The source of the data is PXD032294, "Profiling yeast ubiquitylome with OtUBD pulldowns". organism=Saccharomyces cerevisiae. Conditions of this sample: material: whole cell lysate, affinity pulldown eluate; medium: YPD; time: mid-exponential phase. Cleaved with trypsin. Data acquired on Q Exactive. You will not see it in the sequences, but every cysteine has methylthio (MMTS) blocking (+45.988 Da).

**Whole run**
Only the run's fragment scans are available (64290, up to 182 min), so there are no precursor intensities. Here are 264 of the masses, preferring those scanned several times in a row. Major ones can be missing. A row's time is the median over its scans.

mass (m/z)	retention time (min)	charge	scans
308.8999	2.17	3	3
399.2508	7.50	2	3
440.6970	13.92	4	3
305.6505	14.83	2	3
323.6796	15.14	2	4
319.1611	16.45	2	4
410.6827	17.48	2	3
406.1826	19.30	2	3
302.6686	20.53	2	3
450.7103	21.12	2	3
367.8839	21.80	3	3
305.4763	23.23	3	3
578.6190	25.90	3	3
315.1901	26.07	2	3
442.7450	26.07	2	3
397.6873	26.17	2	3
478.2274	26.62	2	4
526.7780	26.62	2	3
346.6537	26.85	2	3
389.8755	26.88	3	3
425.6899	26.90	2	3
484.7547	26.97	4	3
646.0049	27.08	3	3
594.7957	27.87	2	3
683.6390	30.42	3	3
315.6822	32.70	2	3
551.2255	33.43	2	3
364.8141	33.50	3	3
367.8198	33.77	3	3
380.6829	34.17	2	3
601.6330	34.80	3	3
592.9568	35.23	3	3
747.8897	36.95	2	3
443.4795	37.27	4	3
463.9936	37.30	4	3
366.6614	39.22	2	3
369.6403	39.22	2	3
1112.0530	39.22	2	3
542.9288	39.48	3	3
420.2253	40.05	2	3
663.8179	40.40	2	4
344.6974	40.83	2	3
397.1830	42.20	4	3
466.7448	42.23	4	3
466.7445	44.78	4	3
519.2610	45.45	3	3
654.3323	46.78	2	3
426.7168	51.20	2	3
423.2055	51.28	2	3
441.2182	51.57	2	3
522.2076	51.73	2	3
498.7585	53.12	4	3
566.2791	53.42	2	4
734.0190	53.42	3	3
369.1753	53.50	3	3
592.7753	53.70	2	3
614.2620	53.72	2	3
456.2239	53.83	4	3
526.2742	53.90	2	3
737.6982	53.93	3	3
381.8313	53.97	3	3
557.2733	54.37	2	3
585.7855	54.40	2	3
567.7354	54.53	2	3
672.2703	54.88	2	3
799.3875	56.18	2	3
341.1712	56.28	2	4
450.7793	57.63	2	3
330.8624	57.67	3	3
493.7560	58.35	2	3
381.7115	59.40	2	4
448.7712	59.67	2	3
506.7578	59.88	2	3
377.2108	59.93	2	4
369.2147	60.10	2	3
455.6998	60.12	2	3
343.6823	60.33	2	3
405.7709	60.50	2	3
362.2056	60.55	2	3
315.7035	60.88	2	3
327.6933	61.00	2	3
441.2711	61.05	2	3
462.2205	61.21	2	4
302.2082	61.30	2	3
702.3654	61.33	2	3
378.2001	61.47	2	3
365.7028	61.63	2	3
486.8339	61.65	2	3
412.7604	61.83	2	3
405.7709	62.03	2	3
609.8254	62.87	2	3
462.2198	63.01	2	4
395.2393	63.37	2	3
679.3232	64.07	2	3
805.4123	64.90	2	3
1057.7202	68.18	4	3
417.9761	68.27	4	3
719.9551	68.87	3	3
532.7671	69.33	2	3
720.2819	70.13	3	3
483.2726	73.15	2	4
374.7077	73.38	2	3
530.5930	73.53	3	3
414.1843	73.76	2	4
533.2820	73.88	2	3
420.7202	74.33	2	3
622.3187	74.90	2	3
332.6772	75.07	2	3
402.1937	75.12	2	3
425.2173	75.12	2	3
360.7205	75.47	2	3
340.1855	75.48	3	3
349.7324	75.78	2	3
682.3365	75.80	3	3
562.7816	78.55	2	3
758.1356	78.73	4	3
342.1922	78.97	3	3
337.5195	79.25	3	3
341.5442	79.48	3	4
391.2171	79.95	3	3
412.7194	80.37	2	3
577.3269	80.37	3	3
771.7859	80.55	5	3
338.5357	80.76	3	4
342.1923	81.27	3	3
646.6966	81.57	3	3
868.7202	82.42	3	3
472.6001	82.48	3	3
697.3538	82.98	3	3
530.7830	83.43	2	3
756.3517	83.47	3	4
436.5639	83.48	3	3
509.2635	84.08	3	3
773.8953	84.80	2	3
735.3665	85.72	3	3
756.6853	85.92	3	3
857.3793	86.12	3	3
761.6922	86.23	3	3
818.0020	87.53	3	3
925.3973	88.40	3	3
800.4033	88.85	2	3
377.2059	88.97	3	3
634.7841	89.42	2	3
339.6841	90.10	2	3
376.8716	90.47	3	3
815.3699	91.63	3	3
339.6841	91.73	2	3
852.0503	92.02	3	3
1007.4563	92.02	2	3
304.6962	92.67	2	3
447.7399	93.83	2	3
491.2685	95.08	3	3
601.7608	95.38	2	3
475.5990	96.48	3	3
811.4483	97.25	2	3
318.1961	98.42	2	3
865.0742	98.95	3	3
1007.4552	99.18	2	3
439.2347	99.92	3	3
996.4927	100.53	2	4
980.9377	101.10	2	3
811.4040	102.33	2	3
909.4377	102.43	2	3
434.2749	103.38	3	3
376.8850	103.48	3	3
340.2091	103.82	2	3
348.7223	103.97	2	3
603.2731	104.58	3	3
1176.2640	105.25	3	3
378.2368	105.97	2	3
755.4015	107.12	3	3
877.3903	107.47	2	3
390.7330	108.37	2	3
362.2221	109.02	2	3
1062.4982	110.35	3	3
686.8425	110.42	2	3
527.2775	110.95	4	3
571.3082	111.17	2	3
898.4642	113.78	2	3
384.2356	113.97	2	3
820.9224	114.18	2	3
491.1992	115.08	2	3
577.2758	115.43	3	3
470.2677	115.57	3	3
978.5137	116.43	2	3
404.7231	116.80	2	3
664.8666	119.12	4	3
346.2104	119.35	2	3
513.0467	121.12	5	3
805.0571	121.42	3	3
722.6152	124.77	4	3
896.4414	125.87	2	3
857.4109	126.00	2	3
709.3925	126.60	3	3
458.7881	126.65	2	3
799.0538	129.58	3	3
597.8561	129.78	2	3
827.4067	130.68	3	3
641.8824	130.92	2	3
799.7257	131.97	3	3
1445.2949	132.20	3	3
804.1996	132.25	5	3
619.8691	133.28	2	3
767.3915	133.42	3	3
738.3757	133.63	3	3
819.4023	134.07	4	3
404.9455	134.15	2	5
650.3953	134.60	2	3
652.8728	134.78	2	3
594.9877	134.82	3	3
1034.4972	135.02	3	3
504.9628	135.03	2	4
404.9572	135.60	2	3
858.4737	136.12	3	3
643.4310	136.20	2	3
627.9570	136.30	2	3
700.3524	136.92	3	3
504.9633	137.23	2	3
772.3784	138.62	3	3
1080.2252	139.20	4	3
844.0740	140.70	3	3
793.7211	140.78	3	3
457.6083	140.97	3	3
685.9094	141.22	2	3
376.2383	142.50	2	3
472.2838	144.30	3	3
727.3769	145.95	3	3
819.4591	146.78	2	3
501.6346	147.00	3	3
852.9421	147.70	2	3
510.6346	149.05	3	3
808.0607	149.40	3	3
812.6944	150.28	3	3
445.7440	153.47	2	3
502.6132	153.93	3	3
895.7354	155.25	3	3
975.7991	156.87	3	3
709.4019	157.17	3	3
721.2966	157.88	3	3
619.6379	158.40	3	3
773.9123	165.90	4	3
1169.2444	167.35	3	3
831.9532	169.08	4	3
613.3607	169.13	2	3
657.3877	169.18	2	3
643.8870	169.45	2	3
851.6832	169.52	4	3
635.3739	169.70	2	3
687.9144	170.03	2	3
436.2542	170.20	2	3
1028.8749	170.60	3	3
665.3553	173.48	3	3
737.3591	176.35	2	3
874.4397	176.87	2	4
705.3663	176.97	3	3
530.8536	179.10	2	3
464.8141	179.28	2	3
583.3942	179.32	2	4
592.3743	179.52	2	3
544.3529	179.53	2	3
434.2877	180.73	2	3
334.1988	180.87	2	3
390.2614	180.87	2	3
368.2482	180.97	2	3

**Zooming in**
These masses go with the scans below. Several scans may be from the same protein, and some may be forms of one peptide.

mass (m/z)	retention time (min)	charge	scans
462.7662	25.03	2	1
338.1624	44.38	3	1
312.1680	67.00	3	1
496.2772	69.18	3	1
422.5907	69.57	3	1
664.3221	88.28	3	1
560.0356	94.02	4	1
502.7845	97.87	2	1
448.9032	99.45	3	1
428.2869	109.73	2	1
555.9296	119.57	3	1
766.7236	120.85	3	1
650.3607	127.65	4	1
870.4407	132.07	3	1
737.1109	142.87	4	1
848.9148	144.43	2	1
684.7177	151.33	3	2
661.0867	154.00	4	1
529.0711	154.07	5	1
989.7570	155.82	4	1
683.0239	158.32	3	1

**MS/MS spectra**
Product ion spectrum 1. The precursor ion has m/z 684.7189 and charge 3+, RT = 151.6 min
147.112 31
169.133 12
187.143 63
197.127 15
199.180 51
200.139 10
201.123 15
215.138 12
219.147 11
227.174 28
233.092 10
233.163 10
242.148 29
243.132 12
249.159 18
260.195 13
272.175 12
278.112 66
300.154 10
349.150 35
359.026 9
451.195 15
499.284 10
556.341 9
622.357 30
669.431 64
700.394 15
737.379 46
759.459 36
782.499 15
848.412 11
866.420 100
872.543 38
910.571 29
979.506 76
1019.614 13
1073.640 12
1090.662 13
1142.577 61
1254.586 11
Candidate sequences:
#1 KKGELILQYLEDSQFLK (prob. 99%)
From: Epsin-5 (ENT5, Q03769)
Peak assignments: y1 (147.11) | y2 (260.20) | y5 (622.36) | y6 (737.38) | y7 (866.42) | y8 (979.51) | y9 (1142.58) | b5 (556.34) | b6 (669.43) | b7 (782.50) | b8 (910.57) | b9 (1073.64) | y7-H2O (848.41) | int(LI-CO) (199.18) | int(EL-CO) (215.14) | int(LI) (227.17) | int(LQ) (242.15) | int(EL) (243.13) | int(GEL) (300.15)

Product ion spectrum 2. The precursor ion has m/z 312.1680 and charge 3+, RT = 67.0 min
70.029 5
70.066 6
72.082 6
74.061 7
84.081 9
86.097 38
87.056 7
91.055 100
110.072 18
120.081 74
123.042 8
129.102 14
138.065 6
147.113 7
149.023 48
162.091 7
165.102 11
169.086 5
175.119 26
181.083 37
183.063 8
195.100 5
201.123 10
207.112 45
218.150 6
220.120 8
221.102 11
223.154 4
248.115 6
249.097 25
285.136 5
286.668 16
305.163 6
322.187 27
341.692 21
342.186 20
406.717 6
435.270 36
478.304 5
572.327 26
Candidate sequences:
#1 SFQHIFR (prob. 95%)
From: U3 small nucleolar RNA-associated protein 25 (UTP25, P40498)
Peak assignments: y1 (175.12) | y2 (322.19) | y3 (435.27) | y4 (572.33) | y4(2+) (286.67) | y2-NH3 (305.16) | y5-NH3(2+) (342.19) | a2 (207.11) | imm. L/I (86.10) | imm. H (110.07) | imm. F (120.08)

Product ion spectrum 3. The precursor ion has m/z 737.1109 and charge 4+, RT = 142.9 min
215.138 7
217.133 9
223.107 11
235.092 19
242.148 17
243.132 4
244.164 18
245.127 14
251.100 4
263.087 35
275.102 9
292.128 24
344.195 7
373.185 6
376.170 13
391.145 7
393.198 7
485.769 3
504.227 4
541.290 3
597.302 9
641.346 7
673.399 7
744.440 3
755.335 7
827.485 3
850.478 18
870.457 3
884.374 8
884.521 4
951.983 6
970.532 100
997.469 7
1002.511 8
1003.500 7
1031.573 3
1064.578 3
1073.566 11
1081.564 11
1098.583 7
Candidate sequences:
#1 YQESYEPFQYLHTDIFGPVHHLPK (prob. 90%)
From: Transposon Ty2-GR1 Gag-Pol polyprotein (TY2B-GR1, Q12337) (or a close relative)
Peak assignments: y2 (244.16) | y7 (827.49) | y9 (1031.57) | y18(2+) (1073.57) | b2 (292.13) | b2-NH3 (275.10)

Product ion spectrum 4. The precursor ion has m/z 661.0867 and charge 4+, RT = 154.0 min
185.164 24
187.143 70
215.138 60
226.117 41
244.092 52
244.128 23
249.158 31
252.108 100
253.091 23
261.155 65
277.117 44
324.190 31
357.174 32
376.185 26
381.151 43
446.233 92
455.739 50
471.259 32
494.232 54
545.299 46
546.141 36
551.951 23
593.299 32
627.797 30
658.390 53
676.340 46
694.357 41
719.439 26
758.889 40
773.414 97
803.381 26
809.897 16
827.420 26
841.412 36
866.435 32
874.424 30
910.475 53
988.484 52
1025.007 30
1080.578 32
Candidate sequences:
#1 HNEIVTFFHELGHGIHDLVGQNK (prob. 99%)
From: Saccharolysin (PRD1, P25375)
Peak assignments: y2 (261.16) | y4 (446.23) | y5 (545.30) | y6 (658.39) | y7 (773.41) | y8 (910.48) | y8(2+) (455.74) | y10 (1080.58) | y14(2+) (758.89) | y15(2+) (827.42) | y15(3+) (551.95) | y18(2+) (1025.01) | b2 (252.11) | b3 (381.15) | b4 (494.23) | b5 (593.30) | b6 (694.36) | b7 (841.41) | b8 (988.48) | b10(2+) (627.80) | b14(2+) (809.90) | b15(2+) (866.44) | y2-NH3 (244.13) | b6-H2O (676.34) | int(NE) (244.09) | int(HD) (253.09) | int(NEI) (357.17)

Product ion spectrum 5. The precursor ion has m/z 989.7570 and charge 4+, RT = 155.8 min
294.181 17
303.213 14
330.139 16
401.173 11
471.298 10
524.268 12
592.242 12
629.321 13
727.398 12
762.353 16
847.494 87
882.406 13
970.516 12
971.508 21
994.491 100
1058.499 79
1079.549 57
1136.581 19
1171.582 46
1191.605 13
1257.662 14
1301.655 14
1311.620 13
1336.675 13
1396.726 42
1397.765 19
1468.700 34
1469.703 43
Candidate sequences:
#1 ILTGNEVSDELLASNQLGLPNENHPSDHIPLLTEFK at M+1 (prob. 60%)
#2 ILTGNEVSDELLASN[Deamidated]QLGLPNENHPSDHIPLLTEFK (prob. 20%)
#3 ILTGNEVSDELLASNQ[Deamidated]LGLPNENHPSDHIPLLTEFK (prob. 5%)
A deamidated peptide is hard to tell from a heavier isotope of the unmodified one.
From: RNA exonuclease NGL1 (NGL1, Q08213)
Peak assignments (top candidate): y2 (294.18) | y4 (524.27) | y7 (847.49) | y17(2+) (994.49) | y19(2+) (1079.55) | b7 (727.40) | b10 (1058.50) | b11 (1171.58) | y21-NH3(2+) (1191.61) | int(SNQ) (330.14) | int(PNENH) (592.24)

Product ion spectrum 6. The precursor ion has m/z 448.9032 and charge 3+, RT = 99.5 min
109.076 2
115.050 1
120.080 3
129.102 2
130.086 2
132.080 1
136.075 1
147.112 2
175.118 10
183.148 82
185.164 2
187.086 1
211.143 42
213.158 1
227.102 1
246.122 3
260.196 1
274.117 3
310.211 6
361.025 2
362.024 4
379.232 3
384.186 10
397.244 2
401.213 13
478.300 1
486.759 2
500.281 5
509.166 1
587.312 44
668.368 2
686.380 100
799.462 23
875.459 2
Candidate sequences:
#1 SWVPSYIHVEK (prob. 70%)
From: Protein MLP2 (MLP2, P40457), if the peptide is right
Peak assignments: y1 (147.11) | y7 (875.46) | y8(2+) (486.76) | b2 (274.12) | y1-H2O (129.10) | y1-NH3 (130.09) | a2 (246.12) | imm. Y (136.08)

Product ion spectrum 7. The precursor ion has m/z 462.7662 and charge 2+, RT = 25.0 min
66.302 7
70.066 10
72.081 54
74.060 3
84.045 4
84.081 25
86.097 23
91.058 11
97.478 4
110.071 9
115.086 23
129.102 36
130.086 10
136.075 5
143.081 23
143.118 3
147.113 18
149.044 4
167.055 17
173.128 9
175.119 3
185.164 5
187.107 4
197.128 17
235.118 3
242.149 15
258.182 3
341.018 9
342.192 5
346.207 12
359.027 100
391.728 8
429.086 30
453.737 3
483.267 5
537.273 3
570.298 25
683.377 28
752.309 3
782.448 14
Candidate sequences:
#1 AAVLSHAQK (prob. 99%)
From: U3 small nucleolar RNA-associated protein 25 (UTP25, P40498)
Peak assignments: y1 (147.11) | y3 (346.21) | y4 (483.27) | y5 (570.30) | y6 (683.38) | y6(2+) (342.19) | y7 (782.45) | y7(2+) (391.73) | b2 (143.08) | b3 (242.15) | y1-H2O (129.10) | y1-NH3 (130.09) | a2 (115.09) | imm. V (72.08) | imm. Q-NH3 (84.05) | imm. K-NH3 (84.08) | imm. L/I (86.10) | imm. H (110.07)

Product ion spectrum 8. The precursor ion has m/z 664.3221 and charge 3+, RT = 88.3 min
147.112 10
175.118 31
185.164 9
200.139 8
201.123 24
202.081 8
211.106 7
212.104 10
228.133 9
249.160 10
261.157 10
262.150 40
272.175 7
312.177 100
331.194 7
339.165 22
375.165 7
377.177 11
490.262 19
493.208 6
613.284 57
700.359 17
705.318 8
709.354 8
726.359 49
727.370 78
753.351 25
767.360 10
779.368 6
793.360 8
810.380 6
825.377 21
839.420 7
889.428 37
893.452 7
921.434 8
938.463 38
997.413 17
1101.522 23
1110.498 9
Candidate sequences:
#1 KLNQGADPNYYIWDHR at M+1 (prob. 90%)
From: Saccharolysin (PRD1, P25375)
Peak assignments: y1 (175.12) | y2 (312.18) | y4 (613.28) | y5 (726.36) | y6 (889.43) | b7 (727.37) | b9 (938.46) | b10 (1101.52) | b5-H2O(2+) (262.15) | b7-H2O (709.35) | b9-NH3 (921.43) | int(LN-CO) (200.14) | int(PN) (212.10) | int(LN) (228.13) | int(PNY) (375.17)

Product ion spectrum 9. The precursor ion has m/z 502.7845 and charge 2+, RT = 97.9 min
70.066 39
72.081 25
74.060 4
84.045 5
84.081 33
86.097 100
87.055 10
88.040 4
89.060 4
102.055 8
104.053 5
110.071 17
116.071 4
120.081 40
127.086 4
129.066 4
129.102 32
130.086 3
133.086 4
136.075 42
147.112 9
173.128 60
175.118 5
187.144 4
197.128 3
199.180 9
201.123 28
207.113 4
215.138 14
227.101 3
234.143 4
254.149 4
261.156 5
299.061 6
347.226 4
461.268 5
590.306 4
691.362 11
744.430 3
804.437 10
Candidate sequences:
#1 SLLTELSNK (prob. 99%)
From: Protein MLP2 (MLP2, P40457)
Peak assignments: y1 (147.11) | y2 (261.16) | y4 (461.27) | y5 (590.31) | y6 (691.36) | y7 (804.44) | b2 (201.12) | y1-H2O (129.10) | y1-NH3 (130.09) | a2 (173.13) | int(LT-CO) (187.14) | int(LT-H2O) (197.13) | int(LT) (215.14) | imm. T (74.06) | imm. E-H2O (84.05) | imm. K-NH3 (84.08) | imm. L/I (86.10) | imm. N (87.06) | imm. E (102.06)

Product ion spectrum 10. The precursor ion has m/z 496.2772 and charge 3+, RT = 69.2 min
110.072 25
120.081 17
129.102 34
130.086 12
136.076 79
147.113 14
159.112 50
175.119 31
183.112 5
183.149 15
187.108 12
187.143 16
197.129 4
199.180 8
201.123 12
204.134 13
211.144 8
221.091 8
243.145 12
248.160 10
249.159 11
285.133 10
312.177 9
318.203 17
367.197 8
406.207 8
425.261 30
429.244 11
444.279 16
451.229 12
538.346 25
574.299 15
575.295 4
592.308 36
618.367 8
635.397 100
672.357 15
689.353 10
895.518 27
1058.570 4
Candidate sequences:
#1 SVNKYPYPLIHR (prob. 99%)
From: Transposon Ty2-GR1 Gag-Pol polyprotein (TY2B-GR1, Q12337) (or a close relative)
Peak assignments: y1 (175.12) | y2 (312.18) | y3 (425.26) | y4 (538.35) | y5 (635.40) | y5(2+) (318.20) | y7 (895.52) | y8 (1058.57) | b2 (187.11) | b4 (429.24) | b5 (592.31) | b6 (689.35) | y5-NH3 (618.37) | b5-H2O (574.30) | a2 (159.11) | int(PL-CO) (183.15) | int(PL) (211.14) | int(NK) (243.15) | int(NKY) (406.21) | imm. H (110.07) | imm. Y (136.08)

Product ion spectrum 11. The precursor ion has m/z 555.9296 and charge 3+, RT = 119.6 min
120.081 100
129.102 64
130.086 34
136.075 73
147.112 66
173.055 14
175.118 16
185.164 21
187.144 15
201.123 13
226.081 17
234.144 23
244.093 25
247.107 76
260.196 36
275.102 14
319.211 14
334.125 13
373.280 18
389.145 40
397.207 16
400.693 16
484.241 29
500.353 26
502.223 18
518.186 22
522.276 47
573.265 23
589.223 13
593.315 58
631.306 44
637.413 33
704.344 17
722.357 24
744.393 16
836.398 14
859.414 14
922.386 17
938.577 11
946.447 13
Candidate sequences:
#1 SKGNDAFSDLFSYSK (prob. 99%)
From: Epsin-5 (ENT5, Q03769)
Peak assignments: y1 (147.11) | y2 (234.14) | y3 (397.21) | y4 (484.24) | y5 (631.31) | y6 (744.39) | y7 (859.41) | y8 (946.45) | b5 (502.22) | b6 (573.27) | b9 (922.39) | y1-H2O (129.10) | y1-NH3 (130.09) | imm. F (120.08) | imm. Y (136.08)

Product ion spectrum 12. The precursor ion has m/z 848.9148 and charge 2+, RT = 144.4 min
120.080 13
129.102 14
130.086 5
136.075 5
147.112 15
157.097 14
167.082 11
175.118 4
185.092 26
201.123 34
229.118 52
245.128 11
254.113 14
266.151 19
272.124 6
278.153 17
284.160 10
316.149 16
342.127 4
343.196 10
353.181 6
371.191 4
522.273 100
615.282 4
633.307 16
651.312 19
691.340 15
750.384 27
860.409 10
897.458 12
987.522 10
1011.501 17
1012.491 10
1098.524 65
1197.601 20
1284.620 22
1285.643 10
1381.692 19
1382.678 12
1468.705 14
Candidate sequences:
#1 VESPSVSNFVEPFMK (prob. 99%)
From: Saccharolysin (PRD1, P25375)
Peak assignments: y1 (147.11) | y2 (278.15) | y4 (522.27) | y5 (651.31) | y6 (750.38) | y7 (897.46) | y8 (1011.50) | y9 (1098.52) | y10 (1197.60) | y11 (1284.62) | y12 (1381.69) | y12(2+) (691.34) | y13 (1468.71) | b2 (229.12) | b3 (316.15) | y1-H2O (129.10) | y1-NH3 (130.09) | y5-H2O (633.31) | a2 (201.12) | int(SP-CO) (157.10) | int(SP-H2O) (167.08) | int(SP) (185.09) | int(PF) (245.13) | int(SPS-H2O) (254.11) | int(PSV-H2O) (266.15) | int(SPS) (272.12) | int(PSV) (284.16) | int(SPSV) (371.19) | imm. F (120.08)

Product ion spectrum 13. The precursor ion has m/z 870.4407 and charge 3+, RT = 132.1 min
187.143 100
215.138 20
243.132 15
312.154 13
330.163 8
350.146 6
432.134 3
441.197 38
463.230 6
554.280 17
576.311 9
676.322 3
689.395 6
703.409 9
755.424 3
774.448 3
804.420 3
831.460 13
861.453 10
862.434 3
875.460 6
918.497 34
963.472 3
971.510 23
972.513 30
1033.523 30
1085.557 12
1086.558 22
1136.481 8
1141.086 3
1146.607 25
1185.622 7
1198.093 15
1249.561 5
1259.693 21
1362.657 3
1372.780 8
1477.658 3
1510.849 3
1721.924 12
Candidate sequences:
#1 TIDSNDELPDHLLIDSGASQTLVR (prob. 99%)
From: Transposon Ty2-GR1 Gag-Pol polyprotein (TY2B-GR1, Q12337) (or a close relative)
Peak assignments: y6 (703.41) | y7 (774.45) | y8 (831.46) | y9 (918.50) | y10 (1033.52) | y11 (1146.61) | y12 (1259.69) | y13 (1372.78) | y14(2+) (755.42) | y16 (1721.92) | y16(2+) (861.45) | y22(2+) (1198.09) | b2 (215.14) | b3 (330.16) | y15-NH3(2+) (804.42) | b3-H2O (312.15) | a2 (187.14) | int(EL) (243.13) | int(PDH) (350.15) | int(DSND) (432.13) | int(LPDH) (463.23) | int(PDHLL) (576.31) | int(PDHLLI) (689.40)

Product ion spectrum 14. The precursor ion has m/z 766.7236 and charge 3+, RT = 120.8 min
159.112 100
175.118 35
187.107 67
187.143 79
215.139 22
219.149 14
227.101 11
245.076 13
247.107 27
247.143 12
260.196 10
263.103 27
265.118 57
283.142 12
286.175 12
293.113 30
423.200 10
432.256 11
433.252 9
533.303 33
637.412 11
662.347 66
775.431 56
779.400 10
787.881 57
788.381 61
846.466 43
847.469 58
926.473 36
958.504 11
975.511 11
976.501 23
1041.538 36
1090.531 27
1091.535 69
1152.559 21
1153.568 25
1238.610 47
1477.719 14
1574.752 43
Candidate sequences:
#1 SVVFYKPPNNPEFYNEVVR (prob. 99%)
From: U3 small nucleolar RNA-associated protein 25 (UTP25, P40498)
Peak assignments: y1 (175.12) | y6 (779.40) | y7 (926.47) | y9 (1152.56) | y12 (1477.72) | y13 (1574.75) | y13(2+) (787.88) | b2 (187.11) | b3 (286.18) | a2 (159.11) | int(PPNN) (423.20) | y13(2+)+i (788.38) | y9+i (1153.57)

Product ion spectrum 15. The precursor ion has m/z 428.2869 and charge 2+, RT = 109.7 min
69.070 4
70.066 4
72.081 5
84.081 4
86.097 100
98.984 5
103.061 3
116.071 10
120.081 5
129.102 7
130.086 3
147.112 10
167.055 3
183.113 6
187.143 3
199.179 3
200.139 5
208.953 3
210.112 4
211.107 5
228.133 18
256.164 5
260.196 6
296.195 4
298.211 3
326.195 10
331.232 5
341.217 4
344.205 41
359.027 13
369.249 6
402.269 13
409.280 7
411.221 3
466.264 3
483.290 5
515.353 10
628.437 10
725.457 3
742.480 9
Candidate sequences:
#1 INLIAAIK (prob. 99%)
From: Transposon Ty2-GR1 Gag-Pol polyprotein (TY2B-GR1, Q12337) (or a close relative)
Peak assignments: y1 (147.11) | y2 (260.20) | y3 (331.23) | y4 (402.27) | y5 (515.35) | y6 (628.44) | y7 (742.48) | b2 (228.13) | b3 (341.22) | y1-H2O (129.10) | y1-NH3 (130.09) | y7-NH3 (725.46) | b2-NH3 (211.11) | a2 (200.14) | int(IAA) (256.16) | int(LIA) (298.21) | int(LIAA) (369.25) | imm. K-NH3 (84.08) | imm. L/I (86.10)

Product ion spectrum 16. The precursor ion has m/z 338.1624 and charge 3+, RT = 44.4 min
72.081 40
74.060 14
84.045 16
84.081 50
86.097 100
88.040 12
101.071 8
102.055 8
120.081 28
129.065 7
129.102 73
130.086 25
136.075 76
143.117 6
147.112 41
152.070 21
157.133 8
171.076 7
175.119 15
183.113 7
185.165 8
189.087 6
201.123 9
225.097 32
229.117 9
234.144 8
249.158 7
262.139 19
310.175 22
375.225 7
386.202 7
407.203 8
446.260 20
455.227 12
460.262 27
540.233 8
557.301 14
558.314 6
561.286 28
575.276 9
Candidate sequences:
#1 SHLSDYYK (prob. 98%)
From: Lipid droplet-associated triacylglycerol lipase (YPR147C, Q06522)
Peak assignments: y1 (147.11) | y1(2+) (74.06) | y2 (310.18) | b2 (225.10) | y1-H2O (129.10) | y1-NH3 (130.09) | y3-H2O (455.23) | b4-H2O (407.20) | imm. K-NH3 (84.08) | imm. L/I (86.10) | imm. D (88.04) | imm. Y (136.08)

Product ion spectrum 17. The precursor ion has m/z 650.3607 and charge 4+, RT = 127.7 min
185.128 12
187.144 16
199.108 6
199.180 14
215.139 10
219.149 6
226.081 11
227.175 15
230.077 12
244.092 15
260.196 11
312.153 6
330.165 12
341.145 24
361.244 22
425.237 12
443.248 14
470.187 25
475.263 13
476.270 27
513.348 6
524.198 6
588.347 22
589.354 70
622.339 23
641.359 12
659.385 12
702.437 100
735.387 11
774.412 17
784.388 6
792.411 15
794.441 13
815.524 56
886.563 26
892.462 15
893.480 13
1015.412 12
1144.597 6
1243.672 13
Candidate sequences:
#1 KQAFLADQNKVPENEAILLDTLK (prob. 99%)
From: Saccharolysin (PRD1, P25375)
Peak assignments: y2 (260.20) | y3 (361.24) | y4 (476.27) | y5 (589.35) | y6 (702.44) | y7 (815.52) | y8 (886.56) | b4 (475.26) | b5 (588.35) | b6 (659.39) | b7 (774.41) | b10 (1144.60) | b11 (1243.67) | b11(2+) (622.34) | b13(2+) (735.39) | b14(2+) (792.41) | int(LA) (185.13) | int(TL-CO) (187.14) | int(IL-CO) (199.18) | int(TL) (215.14) | int(IL) (227.18) | int(DQ) (244.09) | int(LDT-H2O) (312.15) | int(LDT) (330.17) | int(PEN) (341.15) | int(LLDT) (443.25) | int(PENE) (470.19)

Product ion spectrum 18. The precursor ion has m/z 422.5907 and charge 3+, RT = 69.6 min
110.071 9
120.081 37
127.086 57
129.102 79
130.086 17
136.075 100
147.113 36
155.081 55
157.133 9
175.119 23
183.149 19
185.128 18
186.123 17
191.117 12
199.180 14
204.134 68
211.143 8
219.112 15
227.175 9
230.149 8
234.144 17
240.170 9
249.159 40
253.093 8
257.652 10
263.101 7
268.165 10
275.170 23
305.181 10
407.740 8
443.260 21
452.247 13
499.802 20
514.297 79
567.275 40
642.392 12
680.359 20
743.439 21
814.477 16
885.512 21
Candidate sequences:
#1 GPILAATKPLER (prob. 99%)
From: Mitochondrial distribution and morphology protein 12 (MDM12, Q92328)
Peak assignments: y1 (175.12) | y4 (514.30) | y4(2+) (257.65) | y5 (642.39) | y6 (743.44) | y7 (814.48) | y7(2+) (407.74) | y8 (885.51) | y8(2+) (443.26) | y9(2+) (499.80) | b2 (155.08) | b3 (268.17) | a2 (127.09) | a3 (240.17)

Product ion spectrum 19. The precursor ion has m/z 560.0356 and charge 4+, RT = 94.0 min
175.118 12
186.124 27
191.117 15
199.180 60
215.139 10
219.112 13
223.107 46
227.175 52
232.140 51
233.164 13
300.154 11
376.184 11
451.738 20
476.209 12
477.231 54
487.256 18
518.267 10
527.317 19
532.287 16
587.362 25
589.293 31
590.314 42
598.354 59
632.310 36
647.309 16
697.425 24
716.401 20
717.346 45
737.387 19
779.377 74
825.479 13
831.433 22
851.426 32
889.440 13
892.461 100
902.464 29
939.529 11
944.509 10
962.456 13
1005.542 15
Candidate sequences:
#1 SYKDYIHSGLELDEGNRLK (prob. 60%)
From: Saccharolysin (PRD1, P25375), if the peptide is right
Peak assignments: y5 (587.36) | y6 (716.40) | y7 (831.43) | y8 (944.51) | b11(2+) (647.31) | b4-H2O (476.21) | a2 (223.11)
Probably co-isolated: KVAEVAVQNFITNDK [z=3] - y3 (376.18) | y4 (477.23) | b5 (527.32) | y5 (590.31) | b6 (598.35) | b7 (697.43) | y6 (737.39) | b8 (825.48) | y7 (851.43) | b9 (939.53)

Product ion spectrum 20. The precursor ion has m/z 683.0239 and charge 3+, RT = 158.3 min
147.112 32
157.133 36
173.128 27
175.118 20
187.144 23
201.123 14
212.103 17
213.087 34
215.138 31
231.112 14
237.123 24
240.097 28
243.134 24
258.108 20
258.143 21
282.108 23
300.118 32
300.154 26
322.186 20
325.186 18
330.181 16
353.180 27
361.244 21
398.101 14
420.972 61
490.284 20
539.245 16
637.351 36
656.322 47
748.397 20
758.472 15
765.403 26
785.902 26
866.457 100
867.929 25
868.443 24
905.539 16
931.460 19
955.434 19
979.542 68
Candidate sequences:
#1 EQLEGVPDSILTQFETIK (prob. 99%)
From: Saccharolysin (PRD1, P25375)
Peak assignments: y1 (147.11) | y3 (361.24) | y4 (490.28) | y5 (637.35) | y6 (765.40) | y7 (866.46) | y8 (979.54) | b2 (258.11) | b6 (656.32) | b9 (955.43) | b2-H2O (240.10) | b3-H2O (353.18) | b5-H2O (539.25) | int(SI-CO) (173.13) | int(LT-CO) (187.14) | int(SI) (201.12) | int(PD) (213.09) | int(LT) (215.14) | int(LE) (243.13) | int(PDS-H2O) (282.11) | int(PDS) (300.12) | int(LEG) (300.15)

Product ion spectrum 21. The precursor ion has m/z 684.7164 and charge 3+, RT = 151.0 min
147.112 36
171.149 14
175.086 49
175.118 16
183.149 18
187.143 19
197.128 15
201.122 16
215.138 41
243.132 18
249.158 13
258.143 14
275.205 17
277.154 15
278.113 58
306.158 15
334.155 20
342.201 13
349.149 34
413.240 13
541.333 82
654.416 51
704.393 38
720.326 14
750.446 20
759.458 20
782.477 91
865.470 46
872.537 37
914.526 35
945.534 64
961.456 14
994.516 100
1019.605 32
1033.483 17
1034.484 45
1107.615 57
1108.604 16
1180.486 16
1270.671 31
Candidate sequences:
#1 KGELILQYLEDSQFLKK (prob. 99%)
From: Epsin-5 (ENT5, Q03769)
Peak assignments: y1 (147.11) | y2 (275.21) | y6 (750.45) | y7 (865.47) | y8 (994.52) | y9 (1107.62) | y10 (1270.67) | b5 (541.33) | b6 (654.42) | b7 (782.48) | b8 (945.53) | int(EL-CO) (215.14) | int(EL) (243.13) | int(YL-CO) (249.16) | int(YL) (277.15) | int(GELI) (413.24)

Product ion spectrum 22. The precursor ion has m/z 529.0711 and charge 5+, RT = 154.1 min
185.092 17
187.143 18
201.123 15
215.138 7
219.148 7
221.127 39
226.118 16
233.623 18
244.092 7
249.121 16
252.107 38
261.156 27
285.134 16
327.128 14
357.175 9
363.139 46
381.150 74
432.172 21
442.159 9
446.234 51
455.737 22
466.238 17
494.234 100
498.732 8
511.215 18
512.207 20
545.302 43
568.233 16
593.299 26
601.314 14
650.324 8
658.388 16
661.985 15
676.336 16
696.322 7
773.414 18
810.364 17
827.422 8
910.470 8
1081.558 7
Same neutral mass as scan 4, in a different charge state and at about the same time. Recurring here: scan 4's y2, y4, y5, y6, y7, y8, y8(2+) and y15(2+).
Candidate sequences:
#1 HNEIVTFFHELGHGIHDLVGQNK (prob. 99%)
From: Saccharolysin (PRD1, P25375)
Peak assignments: y2 (261.16) | y4 (446.23) | y5 (545.30) | y6 (658.39) | y7 (773.41) | y8 (910.47) | y8(2+) (455.74) | y15(2+) (827.42) | b2 (252.11) | b3 (381.15) | b4 (494.23) | b5 (593.30) | b17(3+) (661.99) | b3-H2O (363.14) | b6-H2O (676.34) | a4 (466.24) | int(VT) (201.12) | int(TF-CO) (221.13) | int(NE) (244.09) | int(TF) (249.12) | int(FH) (285.13) | int(NEI) (357.18)

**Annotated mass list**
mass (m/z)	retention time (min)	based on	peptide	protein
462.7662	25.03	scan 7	AAVLSHAQK	UTP25
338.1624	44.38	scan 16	SHLSDYYK	YPR147C
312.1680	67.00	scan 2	SFQHIFR	UTP25
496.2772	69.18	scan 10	SVNKYPYPLIHR	TY2B-GR1 (or a close relative)
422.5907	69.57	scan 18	GPILAATKPLER	MDM12
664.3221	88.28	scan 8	KLNQGADPNYYIWDHR at M+1	PRD1
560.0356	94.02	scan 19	SYKDYIHSGLELDEGNRLK (uncertain)	PRD1, if the peptide is right
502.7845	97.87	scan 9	SLLTELSNK	MLP2
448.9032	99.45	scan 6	SWVPSYIHVEK (uncertain)	MLP2, if the peptide is right
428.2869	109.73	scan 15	INLIAAIK	TY2B-GR1 (or a close relative)
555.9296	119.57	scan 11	SKGNDAFSDLFSYSK	ENT5
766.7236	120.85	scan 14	SVVFYKPPNNPEFYNEVVR	UTP25
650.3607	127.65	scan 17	KQAFLADQNKVPENEAILLDTLK	PRD1
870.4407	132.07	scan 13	TIDSNDELPDHLLIDSGASQTLVR	TY2B-GR1 (or a close relative)
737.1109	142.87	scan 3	YQESYEPFQYLHTDIFGPVHHLPK	TY2B-GR1 (or a close relative)
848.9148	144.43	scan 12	VESPSVSNFVEPFMK	PRD1
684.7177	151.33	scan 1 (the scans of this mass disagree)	KKGELILQYLEDSQFLK	ENT5
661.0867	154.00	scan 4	HNEIVTFFHELGHGIHDLVGQNK	PRD1
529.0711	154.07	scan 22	HNEIVTFFHELGHGIHDLVGQNK	PRD1
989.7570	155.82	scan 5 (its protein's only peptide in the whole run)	ILTGNEVSDELLASNQLGLPNENHPSDHIPLLTEFK at M+1 (uncertain)	NGL1 (rests on one peptide)
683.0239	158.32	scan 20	EQLEGVPDSILTQFETIK	PRD1

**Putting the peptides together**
- Scans 1, 11 and 21: 3 peptides of Epsin-5 (ENT5, Q03769). These scans cover residues 165-182 and 394-408 of its 411 residues.
- Scans 2, 7 and 14: 3 peptides of U3 small nucleolar RNA-associated protein 25 (UTP25, P40498). These scans cover residues 371-377, 650-668 and 707-715 of its 721 residues.
- Scans 3, 10, 13 and 15: 4 peptides of Transposon Ty2-GR1 Gag-Pol polyprotein (TY2B-GR1, Q12337). These scans cover residues 443-466, 585-596, 654-677 and 1228-1235 of its 1770 residues. Each could also come from a close relative.
- Scans 4, 8, 12, 17, 20 and 22: 5 peptides of Saccharolysin (PRD1, P25375). These scans cover residues 71-85, 211-228, 261-283, 345-360 and 493-515 of its 712 residues. Scan 19 may belong here too.